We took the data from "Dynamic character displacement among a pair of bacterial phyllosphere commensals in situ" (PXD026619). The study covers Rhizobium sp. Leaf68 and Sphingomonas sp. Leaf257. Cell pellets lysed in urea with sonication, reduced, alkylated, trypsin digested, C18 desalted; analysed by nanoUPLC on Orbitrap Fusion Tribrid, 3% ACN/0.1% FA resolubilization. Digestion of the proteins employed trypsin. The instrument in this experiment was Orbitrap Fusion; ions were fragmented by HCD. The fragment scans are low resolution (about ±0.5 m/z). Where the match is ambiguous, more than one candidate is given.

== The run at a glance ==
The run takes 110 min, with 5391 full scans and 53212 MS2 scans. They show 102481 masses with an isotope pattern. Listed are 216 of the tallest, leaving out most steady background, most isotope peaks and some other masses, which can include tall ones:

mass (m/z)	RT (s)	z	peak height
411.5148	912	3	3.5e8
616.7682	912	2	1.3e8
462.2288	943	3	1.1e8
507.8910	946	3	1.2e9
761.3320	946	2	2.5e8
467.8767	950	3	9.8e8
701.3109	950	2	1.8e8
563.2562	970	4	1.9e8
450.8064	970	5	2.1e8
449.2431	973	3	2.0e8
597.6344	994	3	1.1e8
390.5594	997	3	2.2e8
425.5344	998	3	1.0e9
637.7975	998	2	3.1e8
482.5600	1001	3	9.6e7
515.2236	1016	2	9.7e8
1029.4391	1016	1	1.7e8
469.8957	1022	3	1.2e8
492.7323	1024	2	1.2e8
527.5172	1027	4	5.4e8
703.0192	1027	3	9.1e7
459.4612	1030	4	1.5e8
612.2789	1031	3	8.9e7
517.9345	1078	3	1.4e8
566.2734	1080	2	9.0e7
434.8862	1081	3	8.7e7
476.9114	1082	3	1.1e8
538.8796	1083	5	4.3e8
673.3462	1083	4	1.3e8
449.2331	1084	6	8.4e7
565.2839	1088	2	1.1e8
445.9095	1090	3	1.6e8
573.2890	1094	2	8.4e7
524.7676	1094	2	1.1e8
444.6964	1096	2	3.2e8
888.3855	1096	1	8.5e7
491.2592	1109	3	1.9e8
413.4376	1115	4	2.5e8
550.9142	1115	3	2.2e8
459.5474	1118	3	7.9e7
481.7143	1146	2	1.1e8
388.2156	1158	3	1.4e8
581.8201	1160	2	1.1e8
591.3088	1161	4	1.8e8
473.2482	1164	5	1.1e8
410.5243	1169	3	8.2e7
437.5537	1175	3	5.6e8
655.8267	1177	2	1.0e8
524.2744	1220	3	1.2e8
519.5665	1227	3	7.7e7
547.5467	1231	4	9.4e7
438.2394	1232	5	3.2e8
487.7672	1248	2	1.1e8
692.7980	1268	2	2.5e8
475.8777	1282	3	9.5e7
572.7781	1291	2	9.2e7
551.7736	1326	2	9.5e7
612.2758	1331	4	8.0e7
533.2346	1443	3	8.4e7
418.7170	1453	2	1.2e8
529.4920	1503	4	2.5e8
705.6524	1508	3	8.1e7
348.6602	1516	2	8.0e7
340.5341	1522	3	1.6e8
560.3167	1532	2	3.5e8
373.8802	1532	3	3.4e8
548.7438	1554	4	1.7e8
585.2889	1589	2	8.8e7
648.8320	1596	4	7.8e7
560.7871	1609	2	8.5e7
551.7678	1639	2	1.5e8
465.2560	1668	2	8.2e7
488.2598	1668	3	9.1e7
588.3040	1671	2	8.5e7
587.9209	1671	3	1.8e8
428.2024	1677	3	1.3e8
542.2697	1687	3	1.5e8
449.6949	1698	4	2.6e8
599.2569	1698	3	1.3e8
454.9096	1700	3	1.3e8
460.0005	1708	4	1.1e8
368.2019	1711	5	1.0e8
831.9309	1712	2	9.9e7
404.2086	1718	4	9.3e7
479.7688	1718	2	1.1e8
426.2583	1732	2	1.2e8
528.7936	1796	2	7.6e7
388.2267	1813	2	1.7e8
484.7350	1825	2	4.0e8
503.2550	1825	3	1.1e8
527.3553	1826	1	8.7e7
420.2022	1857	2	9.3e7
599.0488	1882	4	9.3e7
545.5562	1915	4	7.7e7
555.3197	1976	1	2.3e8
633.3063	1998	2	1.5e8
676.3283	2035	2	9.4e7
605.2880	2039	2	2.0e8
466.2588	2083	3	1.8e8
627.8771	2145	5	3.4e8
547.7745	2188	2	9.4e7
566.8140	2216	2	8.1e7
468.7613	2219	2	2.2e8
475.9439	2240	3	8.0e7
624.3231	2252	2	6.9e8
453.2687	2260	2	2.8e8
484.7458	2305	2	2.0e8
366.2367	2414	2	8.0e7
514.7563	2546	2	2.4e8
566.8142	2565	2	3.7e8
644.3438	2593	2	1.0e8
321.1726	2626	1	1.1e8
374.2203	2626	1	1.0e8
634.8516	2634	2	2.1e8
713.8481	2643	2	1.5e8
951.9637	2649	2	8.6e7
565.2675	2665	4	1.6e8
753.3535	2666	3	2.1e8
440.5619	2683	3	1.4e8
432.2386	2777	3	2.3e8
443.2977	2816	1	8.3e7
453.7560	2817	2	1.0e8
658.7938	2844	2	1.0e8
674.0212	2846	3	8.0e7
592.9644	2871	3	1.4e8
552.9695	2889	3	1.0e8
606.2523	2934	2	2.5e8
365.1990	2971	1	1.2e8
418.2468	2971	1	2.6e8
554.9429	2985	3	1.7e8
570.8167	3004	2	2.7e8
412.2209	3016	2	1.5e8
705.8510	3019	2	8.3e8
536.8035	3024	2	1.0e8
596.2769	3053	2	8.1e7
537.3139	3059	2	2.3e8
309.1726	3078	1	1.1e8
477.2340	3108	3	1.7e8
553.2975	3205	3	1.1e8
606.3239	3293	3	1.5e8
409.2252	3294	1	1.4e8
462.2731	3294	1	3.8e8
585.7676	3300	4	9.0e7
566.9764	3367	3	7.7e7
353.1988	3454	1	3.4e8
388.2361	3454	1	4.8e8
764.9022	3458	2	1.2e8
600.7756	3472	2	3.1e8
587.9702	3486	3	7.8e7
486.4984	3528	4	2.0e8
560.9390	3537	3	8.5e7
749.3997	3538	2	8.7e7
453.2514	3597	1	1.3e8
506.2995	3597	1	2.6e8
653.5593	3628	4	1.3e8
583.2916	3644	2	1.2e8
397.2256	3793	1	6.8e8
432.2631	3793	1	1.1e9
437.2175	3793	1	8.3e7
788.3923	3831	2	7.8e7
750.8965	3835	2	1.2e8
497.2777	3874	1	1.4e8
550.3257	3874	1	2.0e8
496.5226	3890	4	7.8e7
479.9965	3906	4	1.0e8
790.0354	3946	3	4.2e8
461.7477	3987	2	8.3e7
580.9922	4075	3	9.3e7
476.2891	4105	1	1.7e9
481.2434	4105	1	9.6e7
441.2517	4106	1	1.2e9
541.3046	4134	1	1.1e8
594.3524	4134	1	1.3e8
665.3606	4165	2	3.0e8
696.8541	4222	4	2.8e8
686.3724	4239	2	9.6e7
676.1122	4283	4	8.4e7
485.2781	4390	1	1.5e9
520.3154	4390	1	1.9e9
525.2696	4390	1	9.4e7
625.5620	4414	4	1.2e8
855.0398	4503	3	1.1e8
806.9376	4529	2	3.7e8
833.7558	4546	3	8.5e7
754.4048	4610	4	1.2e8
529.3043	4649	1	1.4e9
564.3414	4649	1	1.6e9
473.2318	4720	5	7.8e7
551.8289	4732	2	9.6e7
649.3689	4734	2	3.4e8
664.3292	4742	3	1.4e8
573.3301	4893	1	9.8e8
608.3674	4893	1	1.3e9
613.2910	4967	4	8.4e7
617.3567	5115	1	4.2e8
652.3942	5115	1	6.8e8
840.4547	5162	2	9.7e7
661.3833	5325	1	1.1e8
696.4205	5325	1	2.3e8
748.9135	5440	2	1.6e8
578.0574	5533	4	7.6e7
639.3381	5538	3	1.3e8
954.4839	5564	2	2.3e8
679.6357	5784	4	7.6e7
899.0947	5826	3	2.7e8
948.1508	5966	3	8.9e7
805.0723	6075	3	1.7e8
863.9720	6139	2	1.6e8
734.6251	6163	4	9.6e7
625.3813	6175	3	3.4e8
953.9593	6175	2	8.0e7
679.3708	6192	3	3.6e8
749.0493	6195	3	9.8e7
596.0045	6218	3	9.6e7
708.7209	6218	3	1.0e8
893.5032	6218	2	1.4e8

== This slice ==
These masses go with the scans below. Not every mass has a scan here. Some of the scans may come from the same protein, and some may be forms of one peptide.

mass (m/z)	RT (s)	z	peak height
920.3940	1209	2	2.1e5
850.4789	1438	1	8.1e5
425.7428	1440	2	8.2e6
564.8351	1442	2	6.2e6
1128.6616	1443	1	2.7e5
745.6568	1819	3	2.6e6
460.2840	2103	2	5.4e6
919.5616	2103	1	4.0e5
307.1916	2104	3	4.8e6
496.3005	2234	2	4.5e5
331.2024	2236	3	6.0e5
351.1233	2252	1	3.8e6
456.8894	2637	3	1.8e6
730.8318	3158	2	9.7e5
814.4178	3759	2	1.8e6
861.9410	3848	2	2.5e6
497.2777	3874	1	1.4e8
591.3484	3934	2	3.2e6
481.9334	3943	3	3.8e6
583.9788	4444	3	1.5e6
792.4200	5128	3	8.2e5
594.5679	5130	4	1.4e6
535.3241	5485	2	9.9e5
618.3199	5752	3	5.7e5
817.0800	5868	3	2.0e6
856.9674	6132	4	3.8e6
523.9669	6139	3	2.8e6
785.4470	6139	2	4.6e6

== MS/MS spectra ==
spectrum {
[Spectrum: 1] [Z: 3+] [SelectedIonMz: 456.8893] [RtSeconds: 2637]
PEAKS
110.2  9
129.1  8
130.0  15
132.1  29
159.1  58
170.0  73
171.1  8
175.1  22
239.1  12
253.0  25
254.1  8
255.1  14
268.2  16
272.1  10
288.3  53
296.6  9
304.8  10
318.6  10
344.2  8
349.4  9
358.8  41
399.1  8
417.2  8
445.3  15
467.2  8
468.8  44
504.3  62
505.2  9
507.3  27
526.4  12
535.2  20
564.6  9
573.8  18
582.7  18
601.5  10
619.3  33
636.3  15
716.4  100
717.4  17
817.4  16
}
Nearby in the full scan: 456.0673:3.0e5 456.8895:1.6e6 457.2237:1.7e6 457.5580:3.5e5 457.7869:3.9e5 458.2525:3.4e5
Assignments:
* 175.1 = y1 +R
* 288.3 = y2 +L
* 417.2 = y3 +E
* 504.3 = y4 +S
* 619.3 = y5 +D
* 716.4 = y6 +P
* 358.8 = y6^2
* 817.4 = y7 +T
* 535.2 = y9^2 +DH
* 399.1 = y3-H2O
* 468.8 = y8-H2O^2
* 526.4 = y9-H2O^2
* 272.1 = a2
* 110.2 = immonium H
* 159.1 = immonium W
* 505.2 = y4 iso1
* 717.4 = y6 iso1
Leading candidate: WLDHTPDSELR
Chance of being right: 0.99
Protein: Circularly permuted type 2 ATP-grasp protein (HKX05_07830, A0A7Y7UQ71, Sphingomonas sanguinis)

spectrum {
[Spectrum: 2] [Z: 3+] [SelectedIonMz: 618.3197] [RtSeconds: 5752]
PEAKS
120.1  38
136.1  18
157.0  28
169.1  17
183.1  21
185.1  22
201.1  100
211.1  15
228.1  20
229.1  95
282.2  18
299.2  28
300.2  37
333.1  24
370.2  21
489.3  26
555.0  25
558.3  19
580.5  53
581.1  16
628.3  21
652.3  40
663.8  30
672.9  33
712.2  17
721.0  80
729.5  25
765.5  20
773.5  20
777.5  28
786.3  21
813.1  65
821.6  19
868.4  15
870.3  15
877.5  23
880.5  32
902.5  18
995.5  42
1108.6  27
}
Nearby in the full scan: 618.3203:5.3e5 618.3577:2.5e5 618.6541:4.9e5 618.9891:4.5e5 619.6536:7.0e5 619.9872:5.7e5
Assignments:
* 489.3 = y4
* 652.3 = y5 +Y
* 765.5 = y6 +I
* 880.5 = y7 +D
* 995.5 = y8 +D
* 1108.6 = y9 +L
* 555.0 = y9^2
* 370.2 = y9^3
* 628.3 = y10^2 +F
* 663.8 = y11^2 +A
* 721.0 = y12^2 +N
* 777.5 = y13^2 +I
* 813.1 = y14^2 +A
* 877.5 = y15^2 +E
* 229.1 = b2 +VE
* 300.2 = b3 +A
* 868.4 = y15-H2O^2
* 211.1 = b2-H2O
* 282.2 = b3-H2O
* 201.1 = a2
* 120.1 = immonium F
* 136.1 = immonium Y
Leading candidate: VEAINAFLDDIYGERK
Chance of being right: 0.99
Protein: Circularly permuted type 2 ATP-grasp protein (HKX05_07830, A0A7Y7UQ71, Sphingomonas sanguinis)

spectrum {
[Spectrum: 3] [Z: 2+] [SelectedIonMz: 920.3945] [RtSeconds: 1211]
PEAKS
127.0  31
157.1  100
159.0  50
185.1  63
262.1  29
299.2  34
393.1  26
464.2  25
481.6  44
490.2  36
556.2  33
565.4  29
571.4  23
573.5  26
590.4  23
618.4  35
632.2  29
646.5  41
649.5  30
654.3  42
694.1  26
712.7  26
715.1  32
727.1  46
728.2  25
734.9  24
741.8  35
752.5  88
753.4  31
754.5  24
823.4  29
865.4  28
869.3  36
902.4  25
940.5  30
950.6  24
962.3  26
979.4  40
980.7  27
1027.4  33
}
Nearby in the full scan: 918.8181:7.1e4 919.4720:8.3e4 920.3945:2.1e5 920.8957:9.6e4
Assignments: no assignments
Leading candidate: no peptide assigned

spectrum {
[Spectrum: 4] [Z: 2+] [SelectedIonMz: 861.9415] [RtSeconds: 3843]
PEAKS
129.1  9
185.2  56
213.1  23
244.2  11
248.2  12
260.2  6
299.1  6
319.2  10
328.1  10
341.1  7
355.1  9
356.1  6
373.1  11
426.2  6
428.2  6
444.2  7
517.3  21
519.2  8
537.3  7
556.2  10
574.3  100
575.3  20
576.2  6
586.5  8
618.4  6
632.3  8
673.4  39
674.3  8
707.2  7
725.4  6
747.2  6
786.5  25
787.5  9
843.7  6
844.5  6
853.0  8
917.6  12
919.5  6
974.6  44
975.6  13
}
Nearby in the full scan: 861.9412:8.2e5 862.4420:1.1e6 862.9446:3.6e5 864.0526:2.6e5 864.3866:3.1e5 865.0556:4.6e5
Assignments:
* 248.2 = y2 +TK
* 319.2 = y3 +A
* 517.3 = y5 +PT
* 574.3 = y6 +G
* 673.4 = y7 +V
* 786.5 = y8 +L
* 917.6 = y9 +M
* 974.6 = y10 +G
* 213.1 = b2 +LV
* 328.1 = b3 +D
* 586.5 = b7
* 129.1 = y1-H2O
* 919.5 = b10-H2O
* 185.2 = a2
* 444.2 = a5
* 853.0 = p-H2O^2
* 575.3 = y6 iso1
* 674.3 = y7 iso1
* 787.5 = y8 iso1
* 975.6 = y10 iso1
Leading candidate: LVDGSGGYGMLVGPTATK
Chance of being right: 0.99
Protein: Circularly permuted type 2 ATP-grasp protein (HKX05_07830, A0A7Y7UQ71, Sphingomonas sanguinis)

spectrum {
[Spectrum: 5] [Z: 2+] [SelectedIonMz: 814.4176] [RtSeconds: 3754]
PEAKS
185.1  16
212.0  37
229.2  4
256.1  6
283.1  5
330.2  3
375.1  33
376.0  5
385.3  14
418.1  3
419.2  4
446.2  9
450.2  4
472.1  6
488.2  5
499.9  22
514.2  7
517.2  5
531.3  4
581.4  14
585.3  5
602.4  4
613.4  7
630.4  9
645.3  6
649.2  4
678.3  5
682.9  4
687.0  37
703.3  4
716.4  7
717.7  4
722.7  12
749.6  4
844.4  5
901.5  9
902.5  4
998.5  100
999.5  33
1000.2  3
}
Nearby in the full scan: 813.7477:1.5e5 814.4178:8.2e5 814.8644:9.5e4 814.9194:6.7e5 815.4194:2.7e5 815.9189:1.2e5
Assignments:
* 385.3 = y3 +PLR
* 514.2 = y4 +E
* 645.3 = y5 +M
* 716.4 = y6 +A
* 844.4 = y8 +GA
* 901.5 = y9 +G
* 998.5 = y10 +P
* 499.9 = y10^2
* 581.4 = y11^2 +Y
* 687.0 = y13^2 +PN
* 722.7 = y14^2 +A
* 185.1 = b2 +IA
* 256.1 = b3 +A
* 630.4 = b6 +PNY
* 450.2 = b5-NH3
* 613.4 = b6-NH3
* 602.4 = a6
* 902.5 = y9 iso1
* 999.5 = y10 iso1
Leading candidate: IAAPNYPGGAAMEPLR
Chance of being right: 0.99
Protein: X-Pro aminopeptidase (NS319_06560, A0A147I144, Sphingomonas sanguinis)

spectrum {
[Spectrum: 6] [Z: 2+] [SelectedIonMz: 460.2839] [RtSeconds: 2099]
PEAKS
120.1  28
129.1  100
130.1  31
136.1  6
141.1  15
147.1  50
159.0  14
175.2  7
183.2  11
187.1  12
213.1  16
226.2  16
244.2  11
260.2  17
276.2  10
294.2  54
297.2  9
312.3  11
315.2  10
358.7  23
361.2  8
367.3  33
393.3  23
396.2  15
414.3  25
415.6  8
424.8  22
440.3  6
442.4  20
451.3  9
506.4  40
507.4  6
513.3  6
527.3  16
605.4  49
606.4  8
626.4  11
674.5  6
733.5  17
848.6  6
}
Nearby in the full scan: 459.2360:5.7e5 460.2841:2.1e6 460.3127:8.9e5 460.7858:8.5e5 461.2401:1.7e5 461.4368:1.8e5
Assignments:
* 147.1 = y1 +K
* 294.2 = y2 +F
* 393.3 = y3 +V
* 506.4 = y4 +I
* 605.4 = y5 +V
* 733.5 = y6 +K
* 367.3 = y6^2
* 848.6 = y7 +D
* 424.8 = y7^2
* 187.1 = b2 +AD
* 315.2 = b3 +K
* 414.3 = b4 +V
* 527.3 = b5 +I
* 626.4 = b6 +V
* 129.1 = y1-H2O
* 276.2 = y2-H2O
* 297.2 = b3-H2O
* 396.2 = b4-H2O
* 159.0 = a2
* 451.3 = p-H2O^2
* 120.1 = immonium F
* 507.4 = y4 iso1
* 606.4 = y5 iso1
Leading candidate: ADKVIVFK
Chance of being right: 0.98
Protein: Large ribosomal subunit protein bL21 (rplU, A0A147HYR5, Sphingomonas sanguinis)

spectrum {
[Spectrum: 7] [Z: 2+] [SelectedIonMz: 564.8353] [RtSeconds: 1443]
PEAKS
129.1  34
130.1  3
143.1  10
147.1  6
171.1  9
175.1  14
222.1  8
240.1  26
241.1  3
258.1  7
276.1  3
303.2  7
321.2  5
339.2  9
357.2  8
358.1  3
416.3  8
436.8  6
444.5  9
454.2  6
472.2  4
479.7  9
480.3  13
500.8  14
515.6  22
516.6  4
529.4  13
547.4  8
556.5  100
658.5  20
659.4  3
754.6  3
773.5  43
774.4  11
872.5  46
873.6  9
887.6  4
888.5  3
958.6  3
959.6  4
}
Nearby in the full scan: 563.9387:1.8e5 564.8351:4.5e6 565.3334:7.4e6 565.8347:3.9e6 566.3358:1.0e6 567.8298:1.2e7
Assignments:
* 147.1 = y1 +K
* 276.1 = y2 +E
* 887.6 = y8
* 444.5 = y8^2
* 958.6 = y9 +A
* 479.7 = y9^2
* 515.6 = y10^2 +A
* 171.1 = b2 +VA
* 754.6 = b8
* 129.1 = y1-H2O
* 258.1 = y2-H2O
* 357.2 = y3-H2O
* 143.1 = a2
* 888.5 = y8 iso1
Leading candidate: VAAGDKIVVEK
Chance of being right: 0.99
Protein: Large ribosomal subunit protein bL21 (rplU, A0A147HYR5, Sphingomonas sanguinis)

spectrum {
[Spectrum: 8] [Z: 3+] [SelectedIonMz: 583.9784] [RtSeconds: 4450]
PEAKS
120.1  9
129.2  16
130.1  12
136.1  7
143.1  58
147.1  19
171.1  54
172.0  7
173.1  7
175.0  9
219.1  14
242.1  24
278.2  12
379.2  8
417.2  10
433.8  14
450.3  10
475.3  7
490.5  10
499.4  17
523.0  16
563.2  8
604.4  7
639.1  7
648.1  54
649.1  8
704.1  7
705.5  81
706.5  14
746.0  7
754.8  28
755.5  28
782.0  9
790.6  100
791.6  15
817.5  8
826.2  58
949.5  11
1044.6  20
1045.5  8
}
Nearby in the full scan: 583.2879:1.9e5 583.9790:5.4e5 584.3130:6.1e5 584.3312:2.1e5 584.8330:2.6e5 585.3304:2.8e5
Assignments:
* 147.1 = y1 +K
* 278.2 = y2 +M
* 379.2 = y3 +T
* 450.3 = y4 +A
* 563.2 = y5 +L
* 1044.6 = y9
* 523.0 = y9^2
* 604.4 = y10^2 +Y
* 648.1 = y11^2 +S
* 705.5 = y12^2 +D
* 754.8 = y13^2 +V
* 790.6 = y14^2 +A
* 826.2 = y15^2 +A
* 171.1 = b2 +VA
* 242.1 = b3 +A
* 129.2 = y1-H2O
* 639.1 = y11-H2O^2
* 746.0 = y13-H2O^2
* 143.1 = a2
* 136.1 = immonium Y
* 1045.5 = y9 iso1
Leading candidate: VAAVDSYPDRLLATMK
Chance of being right: 0.99
Protein: Circularly permuted type 2 ATP-grasp protein (HKX05_07830, A0A7Y7UQ71, Sphingomonas sanguinis)

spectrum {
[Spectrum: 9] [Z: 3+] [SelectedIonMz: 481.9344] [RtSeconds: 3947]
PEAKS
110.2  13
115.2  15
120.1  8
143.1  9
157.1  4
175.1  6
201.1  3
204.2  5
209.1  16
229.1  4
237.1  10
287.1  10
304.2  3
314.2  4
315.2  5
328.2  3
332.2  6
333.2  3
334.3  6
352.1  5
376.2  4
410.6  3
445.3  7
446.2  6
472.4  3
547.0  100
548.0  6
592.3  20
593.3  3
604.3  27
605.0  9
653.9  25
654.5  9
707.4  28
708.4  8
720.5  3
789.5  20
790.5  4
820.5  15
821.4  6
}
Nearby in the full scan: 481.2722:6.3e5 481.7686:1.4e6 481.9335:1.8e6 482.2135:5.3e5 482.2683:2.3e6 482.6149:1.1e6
Assignments:
* 175.1 = y1 +R
* 789.5 = y7
* 547.0 = y9^2 +FR
* 604.3 = y10^2 +D
* 653.9 = y11^2 +V
* 237.1 = b2 +HV
* 352.1 = b3 +D
* 157.1 = y1-H2O
* 315.2 = y3-H2O
* 209.1 = a2
* 120.1 = immonium F
* 790.5 = y7 iso1
Leading candidate: HVDFRPFVLTGR
Chance of being right: 0.99
Protein: Circularly permuted type 2 ATP-grasp protein (HKX05_07830, A0A7Y7UQ71, Sphingomonas sanguinis)

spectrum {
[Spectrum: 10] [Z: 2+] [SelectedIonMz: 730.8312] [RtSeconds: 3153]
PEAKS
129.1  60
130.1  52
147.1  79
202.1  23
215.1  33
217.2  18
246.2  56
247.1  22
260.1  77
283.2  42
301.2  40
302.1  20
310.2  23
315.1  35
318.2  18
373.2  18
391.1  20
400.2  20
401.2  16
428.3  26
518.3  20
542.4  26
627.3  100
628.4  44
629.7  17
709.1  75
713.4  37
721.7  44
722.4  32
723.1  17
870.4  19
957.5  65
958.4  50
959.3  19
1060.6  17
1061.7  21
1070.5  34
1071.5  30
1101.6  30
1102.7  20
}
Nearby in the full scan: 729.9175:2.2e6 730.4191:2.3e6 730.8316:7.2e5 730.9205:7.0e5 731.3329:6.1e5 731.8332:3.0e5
Assignments:
* 147.1 = y1 +K
* 310.2 = y2 +Y
* 627.3 = y5 +PGY
* 870.4 = y7 +NE
* 957.5 = y8 +S
* 1070.5 = y9 +L
* 129.1 = b2 +AG
* 260.1 = b3 +M
* 391.1 = b4 +M
* 373.2 = b4-H2O
* 721.7 = p-H2O^2
* 628.4 = y5 iso1
* 958.4 = y8 iso1
Leading candidate: AGMMLSNEPGYYK
Chance of being right: 0.99
Protein: X-Pro aminopeptidase (NS319_06560, A0A147I144, Sphingomonas sanguinis)

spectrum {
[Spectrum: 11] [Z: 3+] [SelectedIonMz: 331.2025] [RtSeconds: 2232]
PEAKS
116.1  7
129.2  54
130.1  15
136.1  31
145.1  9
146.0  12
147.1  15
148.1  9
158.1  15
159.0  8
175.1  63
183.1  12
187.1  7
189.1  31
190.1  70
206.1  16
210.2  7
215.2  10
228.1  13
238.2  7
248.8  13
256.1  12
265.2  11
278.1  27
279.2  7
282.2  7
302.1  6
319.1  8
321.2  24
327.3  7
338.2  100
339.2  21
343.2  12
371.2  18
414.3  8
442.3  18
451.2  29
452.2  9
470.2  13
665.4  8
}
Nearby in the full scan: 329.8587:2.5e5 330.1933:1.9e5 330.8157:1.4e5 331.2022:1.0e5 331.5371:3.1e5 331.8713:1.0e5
Assignments:
* 175.1 = y1 +R
* 338.2 = y2 +Y
* 451.2 = y3 +I
* 665.4 = y5 +DV
* 228.1 = b2 +VK
* 327.3 = b3 +V
* 442.3 = b4 +D
* 158.1 = y1-NH3
* 321.2 = y2-NH3
* 210.2 = b2-H2O
* 136.1 = immonium Y
* 452.2 = y3 iso1
Leading candidate: VKVDVIYR
Chance of being right: 0.95
Protein: Circularly permuted type 2 ATP-grasp protein (HKX05_07830, A0A7Y7UQ71, Sphingomonas sanguinis)

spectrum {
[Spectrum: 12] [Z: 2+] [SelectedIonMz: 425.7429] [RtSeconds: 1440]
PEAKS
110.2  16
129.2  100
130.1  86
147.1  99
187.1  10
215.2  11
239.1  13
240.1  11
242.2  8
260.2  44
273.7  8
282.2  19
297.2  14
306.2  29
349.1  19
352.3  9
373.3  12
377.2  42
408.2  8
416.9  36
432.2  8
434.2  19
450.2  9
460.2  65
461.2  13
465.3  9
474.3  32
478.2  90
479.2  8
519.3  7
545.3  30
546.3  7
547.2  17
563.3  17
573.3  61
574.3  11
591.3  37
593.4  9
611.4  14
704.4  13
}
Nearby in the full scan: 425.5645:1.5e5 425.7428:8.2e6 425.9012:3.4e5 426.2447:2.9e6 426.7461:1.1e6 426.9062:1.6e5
Assignments:
* 147.1 = y1 +K
* 260.2 = y2 +L
* 373.3 = y3 +I
* 474.3 = y4 +T
* 611.4 = y5 +H
* 306.2 = y5^2
* 240.1 = b2 +[Gln->pyro-Glu]-QQ
* 377.2 = b3 +H
* 478.2 = b4 +T
* 591.3 = b5 +I
* 704.4 = b6 +L
* 129.2 = y1-H2O
* 242.2 = y2-H2O
* 593.4 = y5-H2O
* 460.2 = b4-H2O
* 573.3 = b5-H2O
* 349.1 = a3
* 450.2 = a4
* 563.3 = a5
* 416.9 = p-H2O^2
* 110.2 = immonium H
* 479.2 = b4 iso1
Leading candidate: [Gln->pyro-Glu]-QQHTILK
Chance of being right: 0.99
Protein: Large ribosomal subunit protein bL21 (rplU, A0A147HYR5, Sphingomonas sanguinis)

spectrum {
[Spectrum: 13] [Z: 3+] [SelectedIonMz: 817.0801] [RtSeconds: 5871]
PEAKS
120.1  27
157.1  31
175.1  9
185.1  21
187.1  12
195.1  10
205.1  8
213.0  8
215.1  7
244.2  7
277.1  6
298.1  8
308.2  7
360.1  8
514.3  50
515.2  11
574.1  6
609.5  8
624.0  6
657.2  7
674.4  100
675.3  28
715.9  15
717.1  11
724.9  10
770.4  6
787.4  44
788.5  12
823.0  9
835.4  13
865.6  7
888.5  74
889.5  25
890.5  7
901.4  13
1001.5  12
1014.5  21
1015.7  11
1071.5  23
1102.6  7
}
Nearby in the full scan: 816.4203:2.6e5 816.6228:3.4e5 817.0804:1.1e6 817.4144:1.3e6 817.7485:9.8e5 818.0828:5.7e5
Assignments:
* 175.1 = y1 +R
* 514.3 = y4 +PIE
* 787.4 = y6 +LC[Carbamidomethyl]
* 888.5 = y7 +T
* 1001.5 = y8 +L
* 1102.6 = y9 +T
* 185.1 = b2 +AI
* 901.4 = b9
* 1014.5 = b10 +L
* 1071.5 = b11 +G
* 724.9 = b14^2 +FET
* 657.2 = y5-NH3
* 715.9 = b14-H2O^2
* 823.0 = b16-H2O^2
* 157.1 = a2 or y1-H2O
* 674.4 = y5 or b13^2
* 120.1 = immonium F
* 515.2 = y4 iso1
* 788.5 = y6 iso1
* 889.5 = y7 iso1
* 1015.7 = b10 iso1
Leading candidate: AIAGADRDMLGFETLTLC[Carbamidomethyl]PIER
Chance of being right: 0.99
Protein: X-Pro aminopeptidase (NS319_06560, A0A147I144, Sphingomonas sanguinis)

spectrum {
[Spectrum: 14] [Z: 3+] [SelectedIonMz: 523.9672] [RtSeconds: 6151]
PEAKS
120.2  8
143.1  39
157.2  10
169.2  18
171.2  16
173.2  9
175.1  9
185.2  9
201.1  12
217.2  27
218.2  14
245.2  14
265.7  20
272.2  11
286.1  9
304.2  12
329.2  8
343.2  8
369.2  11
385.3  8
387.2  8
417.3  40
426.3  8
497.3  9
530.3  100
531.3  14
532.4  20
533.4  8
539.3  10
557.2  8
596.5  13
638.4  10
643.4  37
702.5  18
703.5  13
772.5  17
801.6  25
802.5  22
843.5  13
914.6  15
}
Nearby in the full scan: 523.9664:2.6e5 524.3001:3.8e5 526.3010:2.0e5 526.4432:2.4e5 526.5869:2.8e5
Assignments:
* 218.2 = y2 +AK
* 417.3 = y4 +AQ
* 530.3 = y5 +I
* 265.7 = y5^2
* 643.4 = y6 +I
* 772.5 = y7 +E
* 387.2 = y7^2
* 843.5 = y8 +A
* 914.6 = y9 +A
* 171.2 = b2 +AV
* 286.1 = b3 +D
* 343.2 = b4 +G
* 557.2 = b6 +IT
* 329.2 = y3-NH3
* 539.3 = b6-H2O
* 638.4 = b7-H2O
* 143.1 = a2
* 531.3 = y5 iso1
Leading candidate: AVDGITVAAEIIAQAK
Chance of being right: 0.99
Protein: Large ribosomal subunit protein bL21 (rplU, A0A147HYR5, Sphingomonas sanguinis)

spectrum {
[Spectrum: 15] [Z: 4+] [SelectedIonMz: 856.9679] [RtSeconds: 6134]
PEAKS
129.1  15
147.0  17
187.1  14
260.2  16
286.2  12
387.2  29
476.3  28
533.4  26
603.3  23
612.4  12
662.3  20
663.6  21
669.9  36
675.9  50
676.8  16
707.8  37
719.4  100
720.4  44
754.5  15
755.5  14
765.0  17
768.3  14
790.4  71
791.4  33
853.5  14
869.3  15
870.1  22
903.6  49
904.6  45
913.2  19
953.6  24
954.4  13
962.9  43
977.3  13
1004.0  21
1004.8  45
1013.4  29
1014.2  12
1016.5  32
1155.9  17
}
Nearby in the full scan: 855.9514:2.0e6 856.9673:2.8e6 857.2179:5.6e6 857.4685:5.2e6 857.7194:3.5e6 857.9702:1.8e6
Assignments:
* 147.0 = y1 +K
* 260.2 = y2 +L
* 476.3 = y4 +SE
* 533.4 = y5 +G
* 662.3 = y6 +E
* 719.4 = y7 +G
* 790.4 = y8 +A
* 903.6 = y9 +L
* 1016.5 = y10 +L
* 754.5 = b8
* 853.5 = b9 +V
* 612.4 = b12^2 +EKI
* 869.3 = b18^2
* 913.2 = b19^2 +S
* 962.9 = b20^2 +V
* 1013.4 = b21^2 +T
* 675.9 = b21^3
* 1155.9 = b24^2 +LGD
* 129.1 = y1-H2O
* 953.6 = b20-H2O^2
* 720.4 = y7 iso1
* 791.4 = y8 iso1
Leading candidate: VAAGDKIVVEKIEGEAGASVTLGDVLLAGEGSELK
Chance of being right: 0.99
Protein: Large ribosomal subunit protein bL21 (rplU, A0A147HYR5, Sphingomonas sanguinis)

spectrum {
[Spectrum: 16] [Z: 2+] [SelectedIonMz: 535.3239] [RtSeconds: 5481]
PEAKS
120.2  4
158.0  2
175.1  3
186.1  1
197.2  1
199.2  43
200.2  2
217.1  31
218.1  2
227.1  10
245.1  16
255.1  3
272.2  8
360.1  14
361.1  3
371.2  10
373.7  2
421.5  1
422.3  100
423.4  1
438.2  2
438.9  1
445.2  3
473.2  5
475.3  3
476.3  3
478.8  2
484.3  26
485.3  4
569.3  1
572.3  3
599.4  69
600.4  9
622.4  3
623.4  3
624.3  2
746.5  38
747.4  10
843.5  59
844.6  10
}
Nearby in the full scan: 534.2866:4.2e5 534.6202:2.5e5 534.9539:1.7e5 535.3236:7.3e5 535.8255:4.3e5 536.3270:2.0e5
Assignments:
* 175.1 = y1 +R
* 272.2 = y2 +P
* 371.2 = y3 +V
* 484.3 = y4 +I
* 599.4 = y5 +D
* 746.5 = y6 +F
* 843.5 = y7 +P
* 422.3 = y7^2
* 227.1 = b2 +II
* 158.0 = y1-NH3
* 255.1 = y2-NH3
* 199.2 = a2
* 120.2 = immonium F
* 485.3 = y4 iso1
* 600.4 = y5 iso1
* 747.4 = y6 iso1
* 844.6 = y7 iso1
Leading candidate: IIPFDIVPR
Chance of being right: 0.99
Protein: Circularly permuted type 2 ATP-grasp protein (HKX05_07830, A0A7Y7UQ71, Sphingomonas sanguinis)

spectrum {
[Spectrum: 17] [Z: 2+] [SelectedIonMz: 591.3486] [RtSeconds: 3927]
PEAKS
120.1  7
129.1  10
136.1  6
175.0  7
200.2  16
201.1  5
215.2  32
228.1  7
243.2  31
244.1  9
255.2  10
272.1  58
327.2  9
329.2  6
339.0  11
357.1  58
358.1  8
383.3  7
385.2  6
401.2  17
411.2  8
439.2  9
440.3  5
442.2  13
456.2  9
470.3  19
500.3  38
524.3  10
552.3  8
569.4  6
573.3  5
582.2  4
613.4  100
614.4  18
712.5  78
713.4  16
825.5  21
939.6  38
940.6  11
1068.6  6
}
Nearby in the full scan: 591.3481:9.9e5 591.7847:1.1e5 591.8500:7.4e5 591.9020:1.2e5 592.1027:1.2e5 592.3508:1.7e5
Assignments:
* 175.0 = y1 +R
* 272.1 = y2 +P
* 401.2 = y3 +E
* 500.3 = y4 +V
* 613.4 = y5 +L
* 712.5 = y6 +V
* 825.5 = y7 +L
* 939.6 = y8 +N
* 1068.6 = y9 +E
* 243.2 = b2 +IE
* 357.1 = b3 +N
* 470.3 = b4 +L
* 569.4 = b5 +V
* 255.2 = y2-NH3
* 383.3 = y3-H2O
* 552.3 = b5-NH3
* 215.2 = a2
* 329.2 = a3
* 442.2 = a4
* 582.2 = p-H2O^2
* 358.1 = b3 iso1
* 614.4 = y5 iso1
* 713.4 = y6 iso1
* 940.6 = y8 iso1
Leading candidate: IENLVLVEPR
Chance of being right: 0.99
Protein: X-Pro aminopeptidase (NS319_06560, A0A147I144, Sphingomonas sanguinis)

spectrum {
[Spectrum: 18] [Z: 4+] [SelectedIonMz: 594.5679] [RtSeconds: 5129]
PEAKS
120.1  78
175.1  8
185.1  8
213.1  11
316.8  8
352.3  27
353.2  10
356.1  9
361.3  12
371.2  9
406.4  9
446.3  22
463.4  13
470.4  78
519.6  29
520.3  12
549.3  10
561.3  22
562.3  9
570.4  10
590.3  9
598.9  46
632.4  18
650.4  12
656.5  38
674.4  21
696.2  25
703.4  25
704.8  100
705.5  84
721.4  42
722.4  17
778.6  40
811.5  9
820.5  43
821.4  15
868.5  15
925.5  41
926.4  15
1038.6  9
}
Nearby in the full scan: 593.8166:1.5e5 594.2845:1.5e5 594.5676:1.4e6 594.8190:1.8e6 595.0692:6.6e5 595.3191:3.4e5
Assignments:
* 175.1 = y1 +R
* 446.3 = y4 +SLA
* 561.3 = y5 +D
* 674.4 = y6 +L
* 811.5 = y7 +H
* 406.4 = y7^2
* 868.5 = y8 +G
* 925.5 = y9 +G
* 463.4 = y9^2
* 1038.6 = y10 +L
* 598.9 = y12^2 +GT
* 656.5 = y13^2 +D
* 704.8 = y14^2 +P
* 470.4 = y14^3
* 778.6 = y15^2 +F
* 549.3 = b6
* 650.4 = b7 +T
* 721.4 = b8 +A
* 361.3 = b8^2
* 820.5 = b9 +V
* 632.4 = b7-H2O
* 703.4 = b8-H2O
* 570.4 = y11^2 or y17-H2O^3
* 120.1 = immonium F
* 562.3 = y5 iso1
* 722.4 = b8 iso1
* 821.4 = b9 iso1
* 926.4 = y9 iso1
Leading candidate: GHIGLATAVFPDGTLGGHLDSLAR
Chance of being right: 0.99
Protein: X-Pro aminopeptidase (NS319_06560, A0A147I144, Sphingomonas sanguinis)

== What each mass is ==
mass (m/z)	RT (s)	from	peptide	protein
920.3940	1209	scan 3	unlabelled	-
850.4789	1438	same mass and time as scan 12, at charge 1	[Gln->pyro-Glu]-QQHTILK	rplU
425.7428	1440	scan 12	[Gln->pyro-Glu]-QQHTILK	rplU
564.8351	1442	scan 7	VAAGDKIVVEK	rplU
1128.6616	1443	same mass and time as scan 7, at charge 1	VAAGDKIVVEK	rplU
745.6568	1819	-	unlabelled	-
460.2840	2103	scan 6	ADKVIVFK	rplU
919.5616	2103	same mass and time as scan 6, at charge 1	ADKVIVFK	rplU
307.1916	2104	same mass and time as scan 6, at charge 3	ADKVIVFK	rplU
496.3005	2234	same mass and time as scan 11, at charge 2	VKVDVIYR	Circularly permuted type 2 ATP-grasp protein (A0A7Y7UQ71)
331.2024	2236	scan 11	VKVDVIYR	Circularly permuted type 2 ATP-grasp protein (A0A7Y7UQ71)
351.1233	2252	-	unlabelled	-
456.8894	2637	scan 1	WLDHTPDSELR	Circularly permuted type 2 ATP-grasp protein (A0A7Y7UQ71)
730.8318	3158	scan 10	AGMMLSNEPGYYK	X-Pro aminopeptidase (A0A147I144)
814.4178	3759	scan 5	IAAPNYPGGAAMEPLR	X-Pro aminopeptidase (A0A147I144)
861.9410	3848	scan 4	LVDGSGGYGMLVGPTATK	Circularly permuted type 2 ATP-grasp protein (A0A7Y7UQ71)
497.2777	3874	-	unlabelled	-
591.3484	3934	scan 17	IENLVLVEPR	X-Pro aminopeptidase (A0A147I144)
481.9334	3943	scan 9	HVDFRPFVLTGR	Circularly permuted type 2 ATP-grasp protein (A0A7Y7UQ71)
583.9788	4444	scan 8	VAAVDSYPDRLLATMK	Circularly permuted type 2 ATP-grasp protein (A0A7Y7UQ71)
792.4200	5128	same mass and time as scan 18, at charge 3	GHIGLATAVFPDGTLGGHLDSLAR	X-Pro aminopeptidase (A0A147I144)
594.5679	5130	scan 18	GHIGLATAVFPDGTLGGHLDSLAR	X-Pro aminopeptidase (A0A147I144)
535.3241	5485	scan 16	IIPFDIVPR	Circularly permuted type 2 ATP-grasp protein (A0A7Y7UQ71)
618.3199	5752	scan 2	VEAINAFLDDIYGERK	Circularly permuted type 2 ATP-grasp protein (A0A7Y7UQ71)
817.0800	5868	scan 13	AIAGADRDMLGFETLTLC[Carbamidomethyl]PIER	X-Pro aminopeptidase (A0A147I144)
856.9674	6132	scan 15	VAAGDKIVVEKIEGEAGASVTLGDVLLAGEGSELK	rplU
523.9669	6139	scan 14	AVDGITVAAEIIAQAK	rplU
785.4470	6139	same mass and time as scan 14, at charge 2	AVDGITVAAEIIAQAK	rplU

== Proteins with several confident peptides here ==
- Scans 1, 2, 4, 8, 9, 11 and 16: 7 peptides of Circularly permuted type 2 ATP-grasp protein (HKX05_07830, A0A7Y7UQ71, Sphingomonas sanguinis). These scans cover residues 29-39, 68-76, 94-109, 193-208, 268-275, 369-386 and 426-437 of its 497 residues.
- Scans 5, 10, 13, 17 and 18: 5 peptides of X-Pro aminopeptidase (NS319_06560, A0A147I144, Sphingomonas sanguinis). These scans cover residues 429-452, 483-511 and 519-550 of its 596 residues.
- Scans 6, 7, 12, 14 and 15: 5 peptides of Large ribosomal subunit protein bL21 (rplU, A0A147HYR5, Sphingomonas sanguinis). These scans cover residues 14-72 and 87-93 of its 99 residues.